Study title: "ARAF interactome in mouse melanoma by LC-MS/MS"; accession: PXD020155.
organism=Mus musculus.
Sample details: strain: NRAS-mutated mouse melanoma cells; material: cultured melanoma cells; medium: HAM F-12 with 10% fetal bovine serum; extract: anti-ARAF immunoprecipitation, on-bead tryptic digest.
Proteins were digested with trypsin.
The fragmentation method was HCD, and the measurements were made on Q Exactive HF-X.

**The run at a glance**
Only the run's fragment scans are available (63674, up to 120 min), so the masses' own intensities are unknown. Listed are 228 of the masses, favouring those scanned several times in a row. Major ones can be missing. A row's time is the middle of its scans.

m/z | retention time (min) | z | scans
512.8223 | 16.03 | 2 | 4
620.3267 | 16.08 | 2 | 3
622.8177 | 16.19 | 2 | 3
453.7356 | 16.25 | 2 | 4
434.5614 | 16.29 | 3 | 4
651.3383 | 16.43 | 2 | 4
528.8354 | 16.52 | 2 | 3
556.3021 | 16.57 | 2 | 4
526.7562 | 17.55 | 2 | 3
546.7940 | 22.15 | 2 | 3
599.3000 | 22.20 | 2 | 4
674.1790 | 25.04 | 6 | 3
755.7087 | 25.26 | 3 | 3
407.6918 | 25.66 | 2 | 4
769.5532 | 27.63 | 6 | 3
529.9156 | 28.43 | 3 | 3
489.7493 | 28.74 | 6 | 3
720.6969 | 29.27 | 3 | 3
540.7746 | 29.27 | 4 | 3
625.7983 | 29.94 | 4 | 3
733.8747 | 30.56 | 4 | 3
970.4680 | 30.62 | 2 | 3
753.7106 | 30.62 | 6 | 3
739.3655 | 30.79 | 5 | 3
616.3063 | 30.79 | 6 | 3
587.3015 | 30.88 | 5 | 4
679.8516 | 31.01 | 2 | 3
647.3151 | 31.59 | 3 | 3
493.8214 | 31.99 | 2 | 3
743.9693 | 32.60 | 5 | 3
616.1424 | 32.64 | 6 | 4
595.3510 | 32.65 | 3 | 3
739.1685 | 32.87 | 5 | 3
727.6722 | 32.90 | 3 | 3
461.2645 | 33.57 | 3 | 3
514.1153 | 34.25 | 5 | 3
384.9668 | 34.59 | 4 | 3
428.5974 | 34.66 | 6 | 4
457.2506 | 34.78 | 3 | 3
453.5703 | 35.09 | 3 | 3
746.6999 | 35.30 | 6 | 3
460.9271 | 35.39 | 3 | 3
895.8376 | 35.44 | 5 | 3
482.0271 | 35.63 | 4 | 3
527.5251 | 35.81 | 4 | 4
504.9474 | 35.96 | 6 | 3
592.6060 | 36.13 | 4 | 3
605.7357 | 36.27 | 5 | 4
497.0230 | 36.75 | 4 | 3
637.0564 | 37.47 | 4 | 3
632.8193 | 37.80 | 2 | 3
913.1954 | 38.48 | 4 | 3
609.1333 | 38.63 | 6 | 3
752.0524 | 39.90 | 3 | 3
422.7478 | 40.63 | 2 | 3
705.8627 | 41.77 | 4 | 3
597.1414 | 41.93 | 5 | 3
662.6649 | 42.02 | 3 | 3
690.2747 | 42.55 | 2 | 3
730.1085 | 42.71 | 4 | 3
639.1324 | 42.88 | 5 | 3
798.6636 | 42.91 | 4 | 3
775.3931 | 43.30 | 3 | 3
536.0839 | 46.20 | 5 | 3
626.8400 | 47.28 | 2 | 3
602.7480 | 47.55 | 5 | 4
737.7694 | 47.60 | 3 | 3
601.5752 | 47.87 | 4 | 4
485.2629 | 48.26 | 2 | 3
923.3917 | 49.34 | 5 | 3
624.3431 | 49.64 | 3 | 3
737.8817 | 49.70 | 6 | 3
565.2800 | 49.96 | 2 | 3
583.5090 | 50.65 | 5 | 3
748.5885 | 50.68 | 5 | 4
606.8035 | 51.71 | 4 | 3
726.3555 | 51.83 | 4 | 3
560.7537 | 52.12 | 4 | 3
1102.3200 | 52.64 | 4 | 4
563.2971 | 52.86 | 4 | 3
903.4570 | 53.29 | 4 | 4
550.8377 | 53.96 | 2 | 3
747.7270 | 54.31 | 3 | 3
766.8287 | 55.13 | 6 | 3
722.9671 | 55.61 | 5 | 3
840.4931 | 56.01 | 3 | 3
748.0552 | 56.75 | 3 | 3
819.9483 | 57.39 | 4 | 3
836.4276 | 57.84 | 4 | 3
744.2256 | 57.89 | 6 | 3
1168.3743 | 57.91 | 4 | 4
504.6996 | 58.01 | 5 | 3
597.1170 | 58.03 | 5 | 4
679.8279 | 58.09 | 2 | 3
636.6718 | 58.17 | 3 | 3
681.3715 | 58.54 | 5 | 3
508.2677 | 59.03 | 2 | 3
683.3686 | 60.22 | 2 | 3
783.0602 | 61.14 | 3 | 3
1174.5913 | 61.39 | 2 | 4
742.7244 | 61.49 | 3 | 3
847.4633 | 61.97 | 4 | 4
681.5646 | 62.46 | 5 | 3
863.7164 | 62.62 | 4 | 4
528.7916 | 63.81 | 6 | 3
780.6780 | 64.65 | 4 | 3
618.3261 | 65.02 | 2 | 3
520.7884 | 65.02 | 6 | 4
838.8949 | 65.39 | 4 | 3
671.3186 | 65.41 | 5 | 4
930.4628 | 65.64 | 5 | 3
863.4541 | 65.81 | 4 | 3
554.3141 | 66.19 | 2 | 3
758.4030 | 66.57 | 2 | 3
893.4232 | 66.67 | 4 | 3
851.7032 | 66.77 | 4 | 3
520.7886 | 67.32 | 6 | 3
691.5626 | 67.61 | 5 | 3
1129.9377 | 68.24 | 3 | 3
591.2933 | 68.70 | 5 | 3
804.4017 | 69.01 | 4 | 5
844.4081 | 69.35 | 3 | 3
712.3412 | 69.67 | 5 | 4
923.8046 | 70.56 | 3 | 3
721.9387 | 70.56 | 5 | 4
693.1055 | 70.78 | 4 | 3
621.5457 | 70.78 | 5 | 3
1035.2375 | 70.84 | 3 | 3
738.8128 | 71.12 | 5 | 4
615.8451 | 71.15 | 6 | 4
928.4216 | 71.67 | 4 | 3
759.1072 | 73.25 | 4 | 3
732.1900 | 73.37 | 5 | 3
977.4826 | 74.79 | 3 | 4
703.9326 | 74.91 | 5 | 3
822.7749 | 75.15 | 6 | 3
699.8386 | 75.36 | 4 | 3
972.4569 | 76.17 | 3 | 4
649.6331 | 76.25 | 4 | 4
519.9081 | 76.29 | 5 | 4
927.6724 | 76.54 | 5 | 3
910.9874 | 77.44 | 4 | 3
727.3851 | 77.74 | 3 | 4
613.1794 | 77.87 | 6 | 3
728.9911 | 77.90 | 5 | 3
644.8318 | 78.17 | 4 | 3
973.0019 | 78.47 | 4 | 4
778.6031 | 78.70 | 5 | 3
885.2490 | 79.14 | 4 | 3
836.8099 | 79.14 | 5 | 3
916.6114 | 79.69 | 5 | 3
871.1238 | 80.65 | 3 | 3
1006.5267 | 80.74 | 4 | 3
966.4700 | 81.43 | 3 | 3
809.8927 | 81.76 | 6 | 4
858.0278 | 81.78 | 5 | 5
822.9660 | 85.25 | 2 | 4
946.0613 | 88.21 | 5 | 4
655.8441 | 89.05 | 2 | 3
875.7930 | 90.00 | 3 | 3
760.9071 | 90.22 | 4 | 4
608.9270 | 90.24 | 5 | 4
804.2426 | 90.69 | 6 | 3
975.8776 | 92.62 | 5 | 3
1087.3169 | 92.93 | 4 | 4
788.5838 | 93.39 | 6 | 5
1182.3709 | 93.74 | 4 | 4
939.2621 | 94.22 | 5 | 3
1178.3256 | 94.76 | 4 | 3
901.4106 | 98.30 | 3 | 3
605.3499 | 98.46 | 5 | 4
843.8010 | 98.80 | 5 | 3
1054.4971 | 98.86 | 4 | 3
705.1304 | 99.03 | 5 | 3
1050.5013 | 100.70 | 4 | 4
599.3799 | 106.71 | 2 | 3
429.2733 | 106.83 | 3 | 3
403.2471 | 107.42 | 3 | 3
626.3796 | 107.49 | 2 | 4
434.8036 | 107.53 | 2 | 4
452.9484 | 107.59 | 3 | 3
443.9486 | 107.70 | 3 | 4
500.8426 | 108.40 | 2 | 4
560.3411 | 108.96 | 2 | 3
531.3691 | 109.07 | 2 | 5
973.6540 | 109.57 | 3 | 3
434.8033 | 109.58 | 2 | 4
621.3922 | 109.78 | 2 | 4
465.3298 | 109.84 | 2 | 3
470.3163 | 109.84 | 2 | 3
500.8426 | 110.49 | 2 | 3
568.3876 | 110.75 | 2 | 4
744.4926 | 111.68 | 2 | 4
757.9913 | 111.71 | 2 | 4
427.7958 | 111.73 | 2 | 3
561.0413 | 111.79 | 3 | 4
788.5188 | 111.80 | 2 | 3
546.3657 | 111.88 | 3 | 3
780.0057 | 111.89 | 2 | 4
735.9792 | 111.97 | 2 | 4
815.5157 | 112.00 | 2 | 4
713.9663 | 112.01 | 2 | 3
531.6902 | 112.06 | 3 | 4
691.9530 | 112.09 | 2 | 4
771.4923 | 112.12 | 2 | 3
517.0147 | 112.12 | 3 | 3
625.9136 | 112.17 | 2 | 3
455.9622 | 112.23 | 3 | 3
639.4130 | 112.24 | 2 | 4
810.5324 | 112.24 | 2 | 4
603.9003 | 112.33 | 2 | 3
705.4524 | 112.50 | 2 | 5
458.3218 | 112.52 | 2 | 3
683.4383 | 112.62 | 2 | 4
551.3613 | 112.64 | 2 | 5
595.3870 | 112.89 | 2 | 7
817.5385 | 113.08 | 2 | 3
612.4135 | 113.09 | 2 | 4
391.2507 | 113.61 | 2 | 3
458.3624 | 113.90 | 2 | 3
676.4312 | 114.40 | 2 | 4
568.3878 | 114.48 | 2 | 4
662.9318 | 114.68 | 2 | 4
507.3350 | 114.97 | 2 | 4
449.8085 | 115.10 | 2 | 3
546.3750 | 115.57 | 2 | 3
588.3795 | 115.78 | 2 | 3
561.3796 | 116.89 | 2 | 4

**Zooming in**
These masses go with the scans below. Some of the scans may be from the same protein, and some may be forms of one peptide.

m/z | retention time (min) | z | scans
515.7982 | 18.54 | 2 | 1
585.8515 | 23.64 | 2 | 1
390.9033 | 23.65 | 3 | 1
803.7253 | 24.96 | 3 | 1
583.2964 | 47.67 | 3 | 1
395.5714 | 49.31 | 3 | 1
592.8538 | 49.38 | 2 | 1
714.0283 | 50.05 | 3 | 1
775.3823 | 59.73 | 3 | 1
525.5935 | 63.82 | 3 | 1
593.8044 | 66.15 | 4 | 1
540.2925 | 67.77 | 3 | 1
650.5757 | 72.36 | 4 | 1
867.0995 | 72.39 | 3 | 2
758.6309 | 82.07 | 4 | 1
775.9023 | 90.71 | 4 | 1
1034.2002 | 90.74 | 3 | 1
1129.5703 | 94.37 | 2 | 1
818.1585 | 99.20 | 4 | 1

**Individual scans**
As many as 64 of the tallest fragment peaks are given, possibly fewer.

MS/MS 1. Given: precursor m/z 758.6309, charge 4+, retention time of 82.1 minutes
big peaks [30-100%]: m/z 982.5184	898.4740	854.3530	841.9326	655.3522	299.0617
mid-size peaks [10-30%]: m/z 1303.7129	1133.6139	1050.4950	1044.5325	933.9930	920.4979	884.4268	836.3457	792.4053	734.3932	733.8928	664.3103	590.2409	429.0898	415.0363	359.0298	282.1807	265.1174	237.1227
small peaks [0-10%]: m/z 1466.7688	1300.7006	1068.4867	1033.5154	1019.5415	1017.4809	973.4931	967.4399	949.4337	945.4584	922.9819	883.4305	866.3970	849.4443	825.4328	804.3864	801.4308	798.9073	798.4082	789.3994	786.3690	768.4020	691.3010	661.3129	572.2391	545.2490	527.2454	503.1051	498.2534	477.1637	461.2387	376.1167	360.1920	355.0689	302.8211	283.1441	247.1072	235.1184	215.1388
Candidate: YTLTMEDLTPALSEYGINVKKPHYFT (0.99)
Source protein: Transcription initiation factor TFIID subunit 10 (Taf10, Q8K0H5)
Peaks accounted for:
215.1388 → internal-TL
235.1184 → internal-PH
237.1227 → a2
247.1072 → b2-H2O
265.1174 → b2
282.1807 → internal-PAL
360.1920 → b3-H2O
376.1167 → internal-MED
461.2387 → b4-H2O
477.1637 → internal-TMED
498.2534 → internal-PALSE
545.2490 → internal-PHYF
655.3522 → y17³⁺
664.3103 → y5
733.8928 → y12²⁺
734.3932 → y12²⁺ 13C
789.3994 → y13-H2O²⁺
792.4053 → y6
798.4082 → y13²⁺
798.9073 → y13²⁺ 13C
836.3457 → b7-H2O
841.9326 → y14²⁺
854.3530 → b7
898.4740 → y15²⁺
920.4979 → y7
933.9930 → y16²⁺
949.4337 → b8-H2O
967.4399 → b8
982.5184 → y17²⁺
1050.4950 → b9-H2O
1068.4867 → b9
1133.6139 → y9
1303.7129 → y11
1466.7688 → y12

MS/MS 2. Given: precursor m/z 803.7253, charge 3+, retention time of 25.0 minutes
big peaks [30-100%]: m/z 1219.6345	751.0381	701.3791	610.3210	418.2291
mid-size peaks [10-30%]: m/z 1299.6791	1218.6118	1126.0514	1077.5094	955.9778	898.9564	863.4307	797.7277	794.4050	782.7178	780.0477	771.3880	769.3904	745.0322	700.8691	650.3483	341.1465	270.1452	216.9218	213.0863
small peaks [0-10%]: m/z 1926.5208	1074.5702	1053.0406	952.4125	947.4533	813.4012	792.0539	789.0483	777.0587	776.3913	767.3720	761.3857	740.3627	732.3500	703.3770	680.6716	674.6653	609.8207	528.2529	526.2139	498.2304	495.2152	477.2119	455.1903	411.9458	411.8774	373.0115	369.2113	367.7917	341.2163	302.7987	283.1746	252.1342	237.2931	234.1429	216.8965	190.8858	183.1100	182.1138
Candidate: ASPDQNASTHTPQSSAKPSVPSSK (0.99)
Source protein: Clathrin interactor 1 (Clint1, Q99KN9)
Peaks accounted for:
234.1429 → y2
341.1465 → internal-PDQ
418.2291 → y4
650.3483 → y13²⁺
700.8691 → y14²⁺
701.3791 → y7
769.3904 → y15²⁺
780.0477 → y23³⁺
797.7277 → parent-H2O³⁺
863.4307 → y17²⁺
898.9564 → y18²⁺
947.4533 → y19-NH3²⁺
955.9778 → y19²⁺
1074.5702 → y11
1077.5094 → y21²⁺
1126.0514 → y22²⁺
1299.6791 → y13

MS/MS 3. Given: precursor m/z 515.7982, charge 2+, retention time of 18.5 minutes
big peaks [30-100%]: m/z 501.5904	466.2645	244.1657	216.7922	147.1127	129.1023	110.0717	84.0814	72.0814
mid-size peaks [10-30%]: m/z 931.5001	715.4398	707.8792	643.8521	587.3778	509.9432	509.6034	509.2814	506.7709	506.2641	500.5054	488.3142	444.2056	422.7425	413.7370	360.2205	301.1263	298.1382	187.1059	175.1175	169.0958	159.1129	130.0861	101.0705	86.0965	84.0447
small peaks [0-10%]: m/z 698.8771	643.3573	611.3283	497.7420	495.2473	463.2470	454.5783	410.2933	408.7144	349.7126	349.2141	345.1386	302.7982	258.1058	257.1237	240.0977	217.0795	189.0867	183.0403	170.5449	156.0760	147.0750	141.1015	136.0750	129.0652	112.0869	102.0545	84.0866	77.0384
Candidate: VSEQVKNVK (0.99)
Source protein: Peptidyl-prolyl cis-trans isomerase FKBP3 (Fkbp3, Q62446)
Peaks accounted for:
72.0814 → immonium V
84.0447 → immonium E-H2O
84.0814 → immonium K-NH3
101.0705 → immonium Q
102.0545 → immonium E
129.1023 → y1-H2O
130.0861 → y1-NH3
147.1127 → y1
159.1129 → a2
169.0958 → b2-H2O
187.1059 → b2
298.1382 → b3-H2O
345.1386 → internal-SEQ
349.7126 → y6-NH3²⁺
360.2205 → y3
413.7370 → y7-H2O²⁺
422.7425 → y7²⁺
444.2056 → b4
466.2645 → y8²⁺
488.3142 → y4
587.3778 → y5
715.4398 → y6
931.5001 → y8

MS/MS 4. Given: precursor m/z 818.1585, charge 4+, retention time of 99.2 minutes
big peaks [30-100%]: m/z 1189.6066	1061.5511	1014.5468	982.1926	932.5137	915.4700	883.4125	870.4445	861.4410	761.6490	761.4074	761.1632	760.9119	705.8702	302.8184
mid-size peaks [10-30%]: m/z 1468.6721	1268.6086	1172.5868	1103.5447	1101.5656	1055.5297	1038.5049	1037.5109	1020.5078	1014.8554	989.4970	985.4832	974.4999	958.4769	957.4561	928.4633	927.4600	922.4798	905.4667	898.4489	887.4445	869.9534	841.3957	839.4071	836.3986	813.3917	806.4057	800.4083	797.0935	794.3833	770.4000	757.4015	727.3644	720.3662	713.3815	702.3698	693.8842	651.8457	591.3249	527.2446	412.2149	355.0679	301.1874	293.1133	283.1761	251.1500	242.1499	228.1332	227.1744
Candidate: unidentified

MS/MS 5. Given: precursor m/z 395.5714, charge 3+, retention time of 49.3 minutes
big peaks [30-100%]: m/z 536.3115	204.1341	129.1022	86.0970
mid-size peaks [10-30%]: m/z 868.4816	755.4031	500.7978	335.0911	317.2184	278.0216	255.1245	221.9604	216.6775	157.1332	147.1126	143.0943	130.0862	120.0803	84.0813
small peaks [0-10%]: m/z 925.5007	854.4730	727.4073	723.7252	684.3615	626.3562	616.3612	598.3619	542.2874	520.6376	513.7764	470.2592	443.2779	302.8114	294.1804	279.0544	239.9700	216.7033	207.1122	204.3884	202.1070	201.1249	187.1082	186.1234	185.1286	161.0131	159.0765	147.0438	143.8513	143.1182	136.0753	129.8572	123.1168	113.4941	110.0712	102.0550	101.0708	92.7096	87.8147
Candidate: IADRLGLELGK (0.99)
Source protein: Ribose-phosphate pyrophosphokinase 1 (Prps1, Q9D7G0)
Peaks accounted for:
84.0813 → immonium K-NH3
86.0970 → immonium L/I
102.0550 → immonium E
129.1022 → y1-H2O
130.0862 → y1-NH3
147.1126 → y1
157.1332 → a2
185.1286 → b2
186.1234 → y2-H2O
187.1082 → y2-NH3
204.1341 → y2
317.2184 → y3
443.2779 → y8²⁺
500.7978 → y9²⁺
536.3115 → y10²⁺
598.3619 → y6-H2O
616.3612 → y6
626.3562 → b6
868.4816 → b8

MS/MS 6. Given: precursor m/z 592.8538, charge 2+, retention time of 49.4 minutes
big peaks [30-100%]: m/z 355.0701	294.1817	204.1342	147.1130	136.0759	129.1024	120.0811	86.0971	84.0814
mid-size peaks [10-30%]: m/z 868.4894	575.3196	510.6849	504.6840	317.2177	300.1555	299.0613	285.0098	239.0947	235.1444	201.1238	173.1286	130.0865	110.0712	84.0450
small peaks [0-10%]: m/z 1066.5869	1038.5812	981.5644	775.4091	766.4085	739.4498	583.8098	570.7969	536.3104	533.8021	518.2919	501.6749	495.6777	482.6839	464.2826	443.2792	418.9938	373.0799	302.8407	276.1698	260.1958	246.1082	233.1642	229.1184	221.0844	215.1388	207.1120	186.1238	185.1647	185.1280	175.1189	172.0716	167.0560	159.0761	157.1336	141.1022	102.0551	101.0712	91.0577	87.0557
Same neutral mass as scan 5, in a different charge state and at about the same time. The peaks in common include scan 5's b2, b8, y1, y2, y3, y8²⁺ and y10²⁺.
Candidate: IADRLGLELGK (0.99)
Source protein: Ribose-phosphate pyrophosphokinase 1 (Prps1, Q9D7G0)
Peaks accounted for:
84.0450 → immonium E-H2O
84.0814 → immonium K-NH3
86.0971 → immonium L/I
102.0551 → immonium E
129.1024 → y1-H2O
130.0865 → y1-NH3
147.1130 → y1
157.1336 → a2
185.1280 → b2
186.1238 → y2-H2O
204.1342 → y2
276.1698 → b5-H2O²⁺
300.1555 → b3
317.2177 → y3
443.2792 → y8²⁺
536.3104 → y10²⁺
739.4498 → b7
868.4894 → b8
981.5644 → b9

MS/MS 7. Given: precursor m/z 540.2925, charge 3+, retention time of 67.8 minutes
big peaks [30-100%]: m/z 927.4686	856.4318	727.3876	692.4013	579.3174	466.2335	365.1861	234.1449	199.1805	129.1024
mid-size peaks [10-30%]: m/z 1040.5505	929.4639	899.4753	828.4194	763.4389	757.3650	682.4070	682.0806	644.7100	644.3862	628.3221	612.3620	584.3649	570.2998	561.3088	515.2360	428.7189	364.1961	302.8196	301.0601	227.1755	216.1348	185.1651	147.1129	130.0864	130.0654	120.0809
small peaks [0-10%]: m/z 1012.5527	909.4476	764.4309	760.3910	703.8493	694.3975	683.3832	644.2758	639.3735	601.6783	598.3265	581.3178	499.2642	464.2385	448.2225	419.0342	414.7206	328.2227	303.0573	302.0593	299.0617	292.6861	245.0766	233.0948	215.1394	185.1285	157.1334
Candidate: VIRGWDEALLTMSK (0.99)
Source protein: Peptidyl-prolyl cis-trans isomerase FKBP3 (Fkbp3, Q62446)
Peaks accounted for:
129.1024 → y1-H2O
130.0864 → y1-NH3
147.1129 → y1
157.1334 → internal-AL-CO
185.1285 → internal-AL
185.1651 → a2
199.1805 → internal-LL-CO
215.1394 → internal-LT
216.1348 → y2-H2O
227.1755 → internal-LL
233.0948 → internal-TM
234.1449 → y2
245.0766 → internal-DE
328.2227 → internal-LLT
364.1961 → b6²⁺
365.1861 → y3
428.7189 → b7²⁺
448.2225 → y4-H2O
464.2385 → b8²⁺
466.2335 → y4
515.2360 → internal-RGWD
561.3088 → y5-H2O
579.3174 → y5
584.3649 → a5
612.3620 → b5
692.4013 → y6
727.3876 → b6
763.4389 → y7
856.4318 → b7
899.4753 → a8
927.4686 → b8
1012.5527 → a9
1040.5505 → b9

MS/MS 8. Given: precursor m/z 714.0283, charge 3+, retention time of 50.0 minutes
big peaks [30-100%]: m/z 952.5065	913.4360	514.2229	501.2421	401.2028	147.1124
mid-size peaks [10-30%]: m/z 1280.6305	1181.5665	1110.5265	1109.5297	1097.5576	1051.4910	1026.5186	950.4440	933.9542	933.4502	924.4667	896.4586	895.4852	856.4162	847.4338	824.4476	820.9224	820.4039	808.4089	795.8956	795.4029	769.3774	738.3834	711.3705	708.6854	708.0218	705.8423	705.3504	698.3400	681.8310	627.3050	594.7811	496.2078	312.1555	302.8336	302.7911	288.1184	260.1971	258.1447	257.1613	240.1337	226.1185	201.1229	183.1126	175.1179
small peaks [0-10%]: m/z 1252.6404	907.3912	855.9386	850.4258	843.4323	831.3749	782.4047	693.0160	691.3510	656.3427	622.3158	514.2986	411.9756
Candidate: RTQDPLLAGHTGLDNFEQK (0.99)
Source protein: NEDD4-binding protein 2-like 2 (N4bp2, F8VQG7)
Peaks accounted for:
147.1124 → y1
258.1447 → y2-NH3
501.2421 → b4
594.7811 → y10²⁺
708.0218 → parent-H2O³⁺
711.3705 → b6
738.3834 → b14²⁺
795.4029 → b15²⁺
820.4039 → y15²⁺
824.4476 → b7
895.4852 → b8
924.4667 → b17-H2O²⁺
933.4502 → b17²⁺
933.9542 → b17²⁺ 13C
950.4440 → y8
952.5065 → b9
1051.4910 → y9

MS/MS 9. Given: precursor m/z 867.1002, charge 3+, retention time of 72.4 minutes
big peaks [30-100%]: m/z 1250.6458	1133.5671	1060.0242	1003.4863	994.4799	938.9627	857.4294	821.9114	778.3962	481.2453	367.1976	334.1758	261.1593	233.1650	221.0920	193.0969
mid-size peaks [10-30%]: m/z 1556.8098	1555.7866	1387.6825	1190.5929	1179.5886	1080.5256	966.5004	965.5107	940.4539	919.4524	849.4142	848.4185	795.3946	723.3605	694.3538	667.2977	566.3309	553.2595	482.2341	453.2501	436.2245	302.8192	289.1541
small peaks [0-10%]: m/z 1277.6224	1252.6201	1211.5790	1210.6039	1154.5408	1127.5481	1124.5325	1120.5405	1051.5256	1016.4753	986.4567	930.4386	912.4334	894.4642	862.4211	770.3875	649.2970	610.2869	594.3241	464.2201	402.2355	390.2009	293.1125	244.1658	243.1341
Candidate: GYIFLEYASPAHAVDAVKNADGYK (0.99)
Source protein: Eukaryotic translation initiation factor 3 subunit B (Eif3b, Q8JZQ9)
Peaks accounted for:
193.0969 → a2
221.0920 → b2
233.1650 → internal-IF-CO
243.1341 → internal-LE
261.1593 → internal-IF
293.1125 → internal-EY
334.1758 → b3
367.1976 → y3
390.2009 → internal-FLE
453.2501 → a4
464.2201 → y4-H2O
481.2453 → b4
482.2341 → y4
553.2595 → y5
566.3309 → a5
594.3241 → b5
649.2970 → y6-H2O
667.2977 → y6
694.3538 → y13²⁺
723.3605 → b6
778.3962 → y15²⁺
795.3946 → y7
821.9114 → y16²⁺
848.4185 → y17-H2O²⁺
857.4294 → y17²⁺
894.4642 → y8
930.4386 → y18-NH3²⁺
938.9627 → y18²⁺
965.5107 → y9
994.4799 → y19-H2O²⁺
1003.4863 → y19²⁺
1051.5256 → y20-NH3²⁺
1060.0242 → y20²⁺
1080.5256 → y10
1133.5671 → y21²⁺
1179.5886 → y11
1250.6458 → y12
1387.6825 → y13
1555.7866 → y15

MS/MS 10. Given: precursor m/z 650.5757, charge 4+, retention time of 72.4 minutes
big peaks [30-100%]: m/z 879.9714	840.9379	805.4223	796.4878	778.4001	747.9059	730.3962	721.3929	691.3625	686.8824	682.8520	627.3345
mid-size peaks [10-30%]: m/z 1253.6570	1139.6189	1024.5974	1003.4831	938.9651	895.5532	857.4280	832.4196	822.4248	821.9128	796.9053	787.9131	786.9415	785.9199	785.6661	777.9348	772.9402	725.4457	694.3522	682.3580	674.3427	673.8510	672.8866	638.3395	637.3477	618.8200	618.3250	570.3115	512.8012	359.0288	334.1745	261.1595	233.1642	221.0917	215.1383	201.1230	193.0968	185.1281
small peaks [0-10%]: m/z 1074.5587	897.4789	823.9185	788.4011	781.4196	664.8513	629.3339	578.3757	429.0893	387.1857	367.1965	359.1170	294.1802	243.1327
Same neutral mass as scan 9, at another charge and at about the same time. Recurring here: scan 9's b3, y3, y13²⁺, y15²⁺, y16²⁺, y17²⁺, y18²⁺ and y19²⁺.
Candidate: GYIFLEYASPAHAVDAVKNADGYK (0.90)
Source protein: Eukaryotic translation initiation factor 3 subunit B (Eif3b, Q8JZQ9)
Peaks accounted for:
193.0968 → a2
221.0917 → b2
334.1745 → b3
367.1965 → y3
694.3522 → y13²⁺
778.4001 → y15²⁺
821.9128 → y16²⁺
857.4280 → y17²⁺
938.9651 → y18²⁺
1003.4831 → y19²⁺

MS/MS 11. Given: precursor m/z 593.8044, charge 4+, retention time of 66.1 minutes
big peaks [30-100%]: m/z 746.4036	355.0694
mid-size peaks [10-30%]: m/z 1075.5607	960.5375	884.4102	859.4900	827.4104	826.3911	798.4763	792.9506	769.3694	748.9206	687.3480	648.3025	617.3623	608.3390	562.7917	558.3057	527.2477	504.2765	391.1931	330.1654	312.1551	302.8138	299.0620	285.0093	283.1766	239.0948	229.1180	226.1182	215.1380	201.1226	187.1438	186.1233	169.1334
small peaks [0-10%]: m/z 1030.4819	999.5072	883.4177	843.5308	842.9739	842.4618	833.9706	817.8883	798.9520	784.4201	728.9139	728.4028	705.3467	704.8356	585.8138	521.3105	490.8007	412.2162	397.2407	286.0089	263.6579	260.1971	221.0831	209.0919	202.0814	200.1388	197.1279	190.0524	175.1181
Candidate: INRSMQNWHQLENLSNFIK (0.90)
Source protein: Calponin-2 (Cnn2, Q08093)
Peaks accounted for:
200.1388 → a2
260.1971 → y2
504.2765 → y4-NH3
521.3105 → y4
608.3390 → y5
648.3025 → b10²⁺
704.8356 → b11²⁺
769.3694 → b12²⁺
817.8883 → b13-NH3²⁺
826.3911 → b13²⁺
1030.4819 → b8

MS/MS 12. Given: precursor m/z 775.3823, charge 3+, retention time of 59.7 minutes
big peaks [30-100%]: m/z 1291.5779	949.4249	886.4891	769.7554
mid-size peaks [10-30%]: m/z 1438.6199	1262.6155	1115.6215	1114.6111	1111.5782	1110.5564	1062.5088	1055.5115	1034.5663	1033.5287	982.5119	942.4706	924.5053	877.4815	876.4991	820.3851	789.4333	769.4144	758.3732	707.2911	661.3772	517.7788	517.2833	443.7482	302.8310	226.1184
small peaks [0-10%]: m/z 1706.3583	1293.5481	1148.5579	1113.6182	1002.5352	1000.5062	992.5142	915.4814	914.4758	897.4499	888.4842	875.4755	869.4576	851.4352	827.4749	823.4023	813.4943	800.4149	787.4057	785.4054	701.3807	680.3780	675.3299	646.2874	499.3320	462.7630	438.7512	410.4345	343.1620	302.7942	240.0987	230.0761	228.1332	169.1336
Candidate: RYEEELEINDFPQTARWK (0.90)
Source protein: Probable ATP-dependent RNA helicase DDX46 (Ddx46, Q569Z5)
Peaks accounted for:
226.1184 → internal-PQ
228.1332 → internal-IN
230.0761 → internal-ND
343.1620 → internal-IND
443.7482 → y7²⁺
517.2833 → y8²⁺
646.2874 → b10²⁺
661.3772 → y5
707.2911 → b5
789.4333 → y6
800.4149 → y13-H2O²⁺
820.3851 → b6
869.4576 → y7-NH3
886.4891 → y7
949.4249 → b7
1062.5088 → b8
1262.6155 → y10
1291.5779 → b10

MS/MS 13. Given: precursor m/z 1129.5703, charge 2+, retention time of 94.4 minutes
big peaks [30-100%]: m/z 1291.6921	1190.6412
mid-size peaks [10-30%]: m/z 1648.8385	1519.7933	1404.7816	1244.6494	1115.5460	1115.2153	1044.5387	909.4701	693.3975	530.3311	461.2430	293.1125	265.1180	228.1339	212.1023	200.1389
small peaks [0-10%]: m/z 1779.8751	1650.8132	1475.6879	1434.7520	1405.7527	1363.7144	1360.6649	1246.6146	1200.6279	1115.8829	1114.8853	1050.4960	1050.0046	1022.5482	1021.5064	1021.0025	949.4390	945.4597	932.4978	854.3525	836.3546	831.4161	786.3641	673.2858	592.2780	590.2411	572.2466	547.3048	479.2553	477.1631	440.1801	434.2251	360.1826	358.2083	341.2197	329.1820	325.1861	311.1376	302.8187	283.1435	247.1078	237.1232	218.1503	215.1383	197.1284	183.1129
Relative to scan 1, the neutral mass is about 773.37 Da lighter. Recurring here: that scan's b2 and b7. Moved by the same mass, divided by the ion's charge: scan 1's y11 to 530.3311 (y5 here), y12 to 693.3975 (y6 here), y16²⁺ to 547.3048 (y10²⁺ here).
Candidate: YTLTMEDLTPALSEYGINVK (0.99)
Source protein: Transcription initiation factor TFIID subunit 10 (Taf10, Q8K0H5)
Peaks accounted for:
197.1284 → internal-TL-H2O
200.1389 → internal-IN-CO
215.1383 → internal-TL
228.1339 → internal-IN
237.1232 → a2
247.1078 → b2-H2O
265.1180 → b2
293.1125 → internal-EY
461.2430 → b4-H2O
477.1631 → internal-TMED
479.2553 → b4
530.3311 → y5
547.3048 → y10²⁺
592.2780 → b5-H2O
693.3975 → y6
836.3546 → b7-H2O
854.3525 → b7
909.4701 → y8
949.4390 → b8-H2O
1022.5482 → y9
1050.4960 → b9-H2O
1190.6412 → y11
1291.6921 → y12
1404.7816 → y13
1519.7933 → y14
1648.8385 → y15
1779.8751 → y16

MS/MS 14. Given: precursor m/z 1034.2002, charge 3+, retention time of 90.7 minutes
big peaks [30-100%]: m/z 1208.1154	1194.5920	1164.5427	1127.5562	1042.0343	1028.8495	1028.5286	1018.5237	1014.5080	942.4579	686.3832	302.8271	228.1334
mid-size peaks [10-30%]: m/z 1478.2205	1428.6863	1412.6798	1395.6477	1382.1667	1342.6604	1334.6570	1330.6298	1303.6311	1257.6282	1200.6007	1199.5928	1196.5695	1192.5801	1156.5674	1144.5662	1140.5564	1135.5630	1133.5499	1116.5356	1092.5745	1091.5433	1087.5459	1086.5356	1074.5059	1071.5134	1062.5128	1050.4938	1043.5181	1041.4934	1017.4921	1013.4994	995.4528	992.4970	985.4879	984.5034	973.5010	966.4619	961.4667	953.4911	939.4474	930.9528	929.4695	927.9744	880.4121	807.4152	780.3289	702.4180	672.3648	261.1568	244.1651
Candidate: AGDREVQRTMLELLNQLDGFQPNTQVK (0.90)
Source protein: 26S proteasome regulatory subunit 6A (Psmc3, O88685)
Peaks accounted for:
686.3832 → y6
927.9744 → b16²⁺
984.5034 → b17²⁺
1013.4994 → b9
1014.5080 → b9 13C
1018.5237 → y9
1028.5286 → parent-NH3³⁺
1042.0343 → b18²⁺
1086.5356 → y19-NH3²⁺
1116.5356 → y10-NH3
1133.5499 → y10
1135.5630 → b20-NH3²⁺
1144.5662 → b10
1199.5928 → b21-NH3²⁺
1208.1154 → b21²⁺
1257.6282 → b11
1342.6604 → y23-NH3²⁺
1478.2205 → y25-NH3²⁺

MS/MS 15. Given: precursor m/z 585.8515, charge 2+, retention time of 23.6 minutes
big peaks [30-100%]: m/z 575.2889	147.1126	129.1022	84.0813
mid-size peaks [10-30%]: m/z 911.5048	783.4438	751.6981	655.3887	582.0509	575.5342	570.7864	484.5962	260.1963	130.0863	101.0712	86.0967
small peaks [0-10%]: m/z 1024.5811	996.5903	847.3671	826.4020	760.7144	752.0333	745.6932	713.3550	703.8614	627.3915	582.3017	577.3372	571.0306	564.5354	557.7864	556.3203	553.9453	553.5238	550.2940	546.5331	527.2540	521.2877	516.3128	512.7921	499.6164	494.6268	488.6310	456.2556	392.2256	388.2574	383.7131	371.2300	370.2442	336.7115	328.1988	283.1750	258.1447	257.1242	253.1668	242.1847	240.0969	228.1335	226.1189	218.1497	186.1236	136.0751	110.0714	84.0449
Candidate: IRSQAVQQLK (0.99)
Source protein: Lysine--tRNA ligase (Kars1, Q99MN1)
Peaks accounted for:
84.0449 → immonium Q-NH3
84.0813 → immonium K-NH3
86.0967 → immonium L/I
101.0712 → immonium Q
129.1022 → y1-H2O
130.0863 → y1-NH3
147.1126 → y1
242.1847 → y2-H2O
253.1668 → b2-NH3
260.1963 → y2
328.1988 → b6²⁺
370.2442 → y3-H2O
371.2300 → y3-NH3
383.7131 → b7-NH3²⁺
388.2574 → y3
392.2256 → b7²⁺
456.2556 → b8²⁺
512.7921 → b9²⁺
516.3128 → y4
556.3203 → b5
577.3372 → parent-NH3²⁺
627.3915 → a6
655.3887 → b6
783.4438 → b7
911.5048 → b8
996.5903 → a9
1024.5811 → b9

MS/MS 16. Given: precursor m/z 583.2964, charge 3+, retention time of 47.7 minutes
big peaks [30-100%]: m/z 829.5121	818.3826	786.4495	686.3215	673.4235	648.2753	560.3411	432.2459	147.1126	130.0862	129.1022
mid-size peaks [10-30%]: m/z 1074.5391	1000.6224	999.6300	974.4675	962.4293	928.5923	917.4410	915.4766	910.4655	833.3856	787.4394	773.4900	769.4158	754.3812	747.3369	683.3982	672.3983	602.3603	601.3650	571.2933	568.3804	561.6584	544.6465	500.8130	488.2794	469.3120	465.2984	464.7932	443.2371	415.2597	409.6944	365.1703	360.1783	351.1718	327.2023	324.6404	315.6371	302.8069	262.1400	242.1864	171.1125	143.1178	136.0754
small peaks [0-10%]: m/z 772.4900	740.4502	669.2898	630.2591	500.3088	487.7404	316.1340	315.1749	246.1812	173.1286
Candidate: RASQQDFENALNQVK (0.99)
Source protein: Enoyl-CoA delta isomerase 2 (Eci2, Q9WUR2)
Peaks accounted for:
129.1022 → y1-H2O
130.0862 → y1-NH3
147.1126 → y1
246.1812 → y2
315.1749 → b3
443.2371 → b4
488.2794 → y4
571.2933 → b5
601.3650 → y5
669.2898 → b6-NH3
672.3983 → y6
686.3215 → b6
769.4158 → y7-NH3
786.4495 → y7
833.3856 → b7
915.4766 → y8
962.4293 → b8

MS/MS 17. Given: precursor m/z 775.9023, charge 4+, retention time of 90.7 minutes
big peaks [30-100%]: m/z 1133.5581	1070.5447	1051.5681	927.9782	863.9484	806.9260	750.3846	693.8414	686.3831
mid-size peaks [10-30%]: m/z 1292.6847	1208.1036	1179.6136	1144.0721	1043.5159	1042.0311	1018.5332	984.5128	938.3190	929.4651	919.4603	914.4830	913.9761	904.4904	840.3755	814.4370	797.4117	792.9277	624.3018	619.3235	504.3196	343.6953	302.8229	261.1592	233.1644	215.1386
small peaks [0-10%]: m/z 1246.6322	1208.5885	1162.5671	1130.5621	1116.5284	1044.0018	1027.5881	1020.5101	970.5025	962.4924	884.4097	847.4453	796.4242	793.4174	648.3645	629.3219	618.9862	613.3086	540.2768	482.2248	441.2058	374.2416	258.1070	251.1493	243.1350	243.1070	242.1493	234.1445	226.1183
The same neutral mass as scan 14, in a different charge state and at about the same time. Shared peaks include scan 14's b16²⁺, b17²⁺, b18²⁺, b21²⁺, y6, y9 and y10.
Candidate: AGDREVQRTMLELLNQLDGFQPNTQVK (0.90)
Source protein: 26S proteasome regulatory subunit 6A (Psmc3, O88685)
Peaks accounted for:
215.1386 → internal-LE-CO
226.1183 → internal-QP
242.1493 → internal-QL
243.1070 → internal-NQ
243.1350 → internal-LE
343.6953 → y6²⁺
374.2416 → y3
441.2058 → internal-QPNT
540.2768 → internal-PNTQV
618.9862 → b16³⁺
619.3235 → b16³⁺ 13C
629.3219 → b11²⁺
686.3831 → y6
693.8414 → b12²⁺
750.3846 → b13²⁺
796.4242 → y7-H2O
797.4117 → y7-NH3
806.9260 → b14²⁺
814.4370 → y7
863.9484 → b15²⁺
913.9761 → y16-NH3²⁺
914.4830 → y16-NH3²⁺ 13C
919.4603 → b16-NH3²⁺
927.9782 → b16²⁺
970.5025 → y17-NH3²⁺
984.5128 → b17²⁺
1018.5332 → y9
1042.0311 → b18²⁺
1070.5447 → b19²⁺
1116.5284 → y10-NH3
1133.5581 → y10
1144.0721 → b20²⁺
1208.1036 → b21²⁺
1246.6322 → y11

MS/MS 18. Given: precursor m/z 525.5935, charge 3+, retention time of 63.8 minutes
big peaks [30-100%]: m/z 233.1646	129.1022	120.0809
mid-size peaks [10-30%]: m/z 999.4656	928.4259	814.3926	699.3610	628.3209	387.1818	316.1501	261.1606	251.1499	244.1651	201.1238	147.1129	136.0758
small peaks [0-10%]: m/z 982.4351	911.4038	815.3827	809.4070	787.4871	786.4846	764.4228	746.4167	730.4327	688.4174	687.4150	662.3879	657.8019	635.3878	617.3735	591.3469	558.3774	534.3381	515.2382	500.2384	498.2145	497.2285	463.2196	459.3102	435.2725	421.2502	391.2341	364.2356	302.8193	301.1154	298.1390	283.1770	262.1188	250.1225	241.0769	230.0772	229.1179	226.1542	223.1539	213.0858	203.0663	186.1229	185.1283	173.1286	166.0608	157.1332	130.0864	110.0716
Candidate: FISDIANDALQHCK (0.99)
Source protein: Transcription initiation factor TFIID subunit 10 (Taf10, Q8K0H5)
Peaks accounted for:
110.0716 → immonium H
120.0809 → immonium F
129.1022 → y1-H2O
130.0864 → y1-NH3
147.1129 → y1
157.1332 → internal-IA-CO
173.1286 → internal-IS-CO
185.1283 → internal-IA
201.1238 → internal-IS
203.0663 → internal-SD
229.1179 → internal-DI
230.0772 → internal-ND
233.1646 → a2
241.0769 → internal-HC
250.1225 → y2
261.1606 → b2
298.1390 → internal-ISD-H2O
301.1154 → internal-AND
316.1501 → internal-ISD
387.1818 → y3
463.2196 → b4
497.2285 → y4-H2O
498.2145 → y4-NH3
500.2384 → y9²⁺
515.2382 → y4
628.3209 → y5
657.8019 → y12²⁺
699.3610 → y6
814.3926 → y7
911.4038 → y8-NH3
928.4259 → y8
982.4351 → y9-NH3
999.4656 → y9

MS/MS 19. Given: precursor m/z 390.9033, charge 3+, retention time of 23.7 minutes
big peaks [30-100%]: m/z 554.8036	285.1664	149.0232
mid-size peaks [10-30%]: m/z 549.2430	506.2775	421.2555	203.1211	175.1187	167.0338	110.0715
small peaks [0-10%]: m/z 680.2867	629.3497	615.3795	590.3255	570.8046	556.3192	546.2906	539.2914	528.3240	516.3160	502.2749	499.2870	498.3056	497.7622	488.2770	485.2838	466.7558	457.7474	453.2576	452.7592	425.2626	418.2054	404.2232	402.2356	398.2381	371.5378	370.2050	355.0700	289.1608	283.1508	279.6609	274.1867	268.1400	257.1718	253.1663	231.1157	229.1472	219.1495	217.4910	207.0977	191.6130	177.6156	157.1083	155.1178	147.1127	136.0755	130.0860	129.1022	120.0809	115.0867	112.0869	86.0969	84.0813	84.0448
Same neutral mass as scan 15, at another charge and at about the same time. Shared peaks include scan 15's b5, y1 and y4.
Candidate: IRSQAVQQLK (0.90)
Source protein: Lysine--tRNA ligase (Kars1, Q99MN1)
Peaks accounted for:
84.0448 → immonium Q-NH3
84.0813 → immonium K-NH3
86.0969 → immonium L/I
112.0869 → immonium R-NH3
129.1022 → y1-H2O
130.0860 → y1-NH3
147.1127 → y1
253.1663 → b2-NH3
485.2838 → b4
498.3056 → y4-H2O
499.2870 → y4-NH3
516.3160 → y4
528.3240 → a5
539.2914 → b5-NH3
556.3192 → b5
615.3795 → y5

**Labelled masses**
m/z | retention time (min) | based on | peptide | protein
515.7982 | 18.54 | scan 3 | VSEQVKNVK | Fkbp3
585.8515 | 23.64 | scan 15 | IRSQAVQQLK | Kars1
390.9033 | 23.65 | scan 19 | IRSQAVQQLK | Kars1
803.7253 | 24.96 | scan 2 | ASPDQNASTHTPQSSAKPSVPSSK | Clint1
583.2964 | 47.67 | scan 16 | RASQQDFENALNQVK | Eci2
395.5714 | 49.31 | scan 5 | IADRLGLELGK | Prps1
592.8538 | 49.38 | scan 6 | IADRLGLELGK | Prps1
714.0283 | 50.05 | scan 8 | RTQDPLLAGHTGLDNFEQK | N4bp2
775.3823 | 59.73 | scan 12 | RYEEELEINDFPQTARWK | Ddx46
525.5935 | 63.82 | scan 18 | FISDIANDALQHCK | Taf10
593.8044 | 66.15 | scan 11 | INRSMQNWHQLENLSNFIK | Cnn2
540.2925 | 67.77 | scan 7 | VIRGWDEALLTMSK | Fkbp3
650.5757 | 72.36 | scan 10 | GYIFLEYASPAHAVDAVKNADGYK | Eif3b
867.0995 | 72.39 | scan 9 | GYIFLEYASPAHAVDAVKNADGYK | Eif3b
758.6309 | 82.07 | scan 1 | YTLTMEDLTPALSEYGINVKKPHYFT | Taf10
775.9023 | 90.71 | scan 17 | AGDREVQRTMLELLNQLDGFQPNTQVK | Psmc3
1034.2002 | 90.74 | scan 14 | AGDREVQRTMLELLNQLDGFQPNTQVK | Psmc3
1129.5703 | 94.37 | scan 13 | YTLTMEDLTPALSEYGINVK | Taf10
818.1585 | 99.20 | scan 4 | unlabelled | -

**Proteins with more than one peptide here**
- Scans 1, 13 and 18: 3 peptides of Transcription initiation factor TFIID subunit 10 (Taf10, Q8K0H5). These scans cover residues 162-175 and 193-218 of its 218 residues.
- Scans 3 and 7: 2 peptides of Peptidyl-prolyl cis-trans isomerase FKBP3 (Fkbp3, Q62446). These scans cover residues 81-89 and 171-184 of its 224 residues.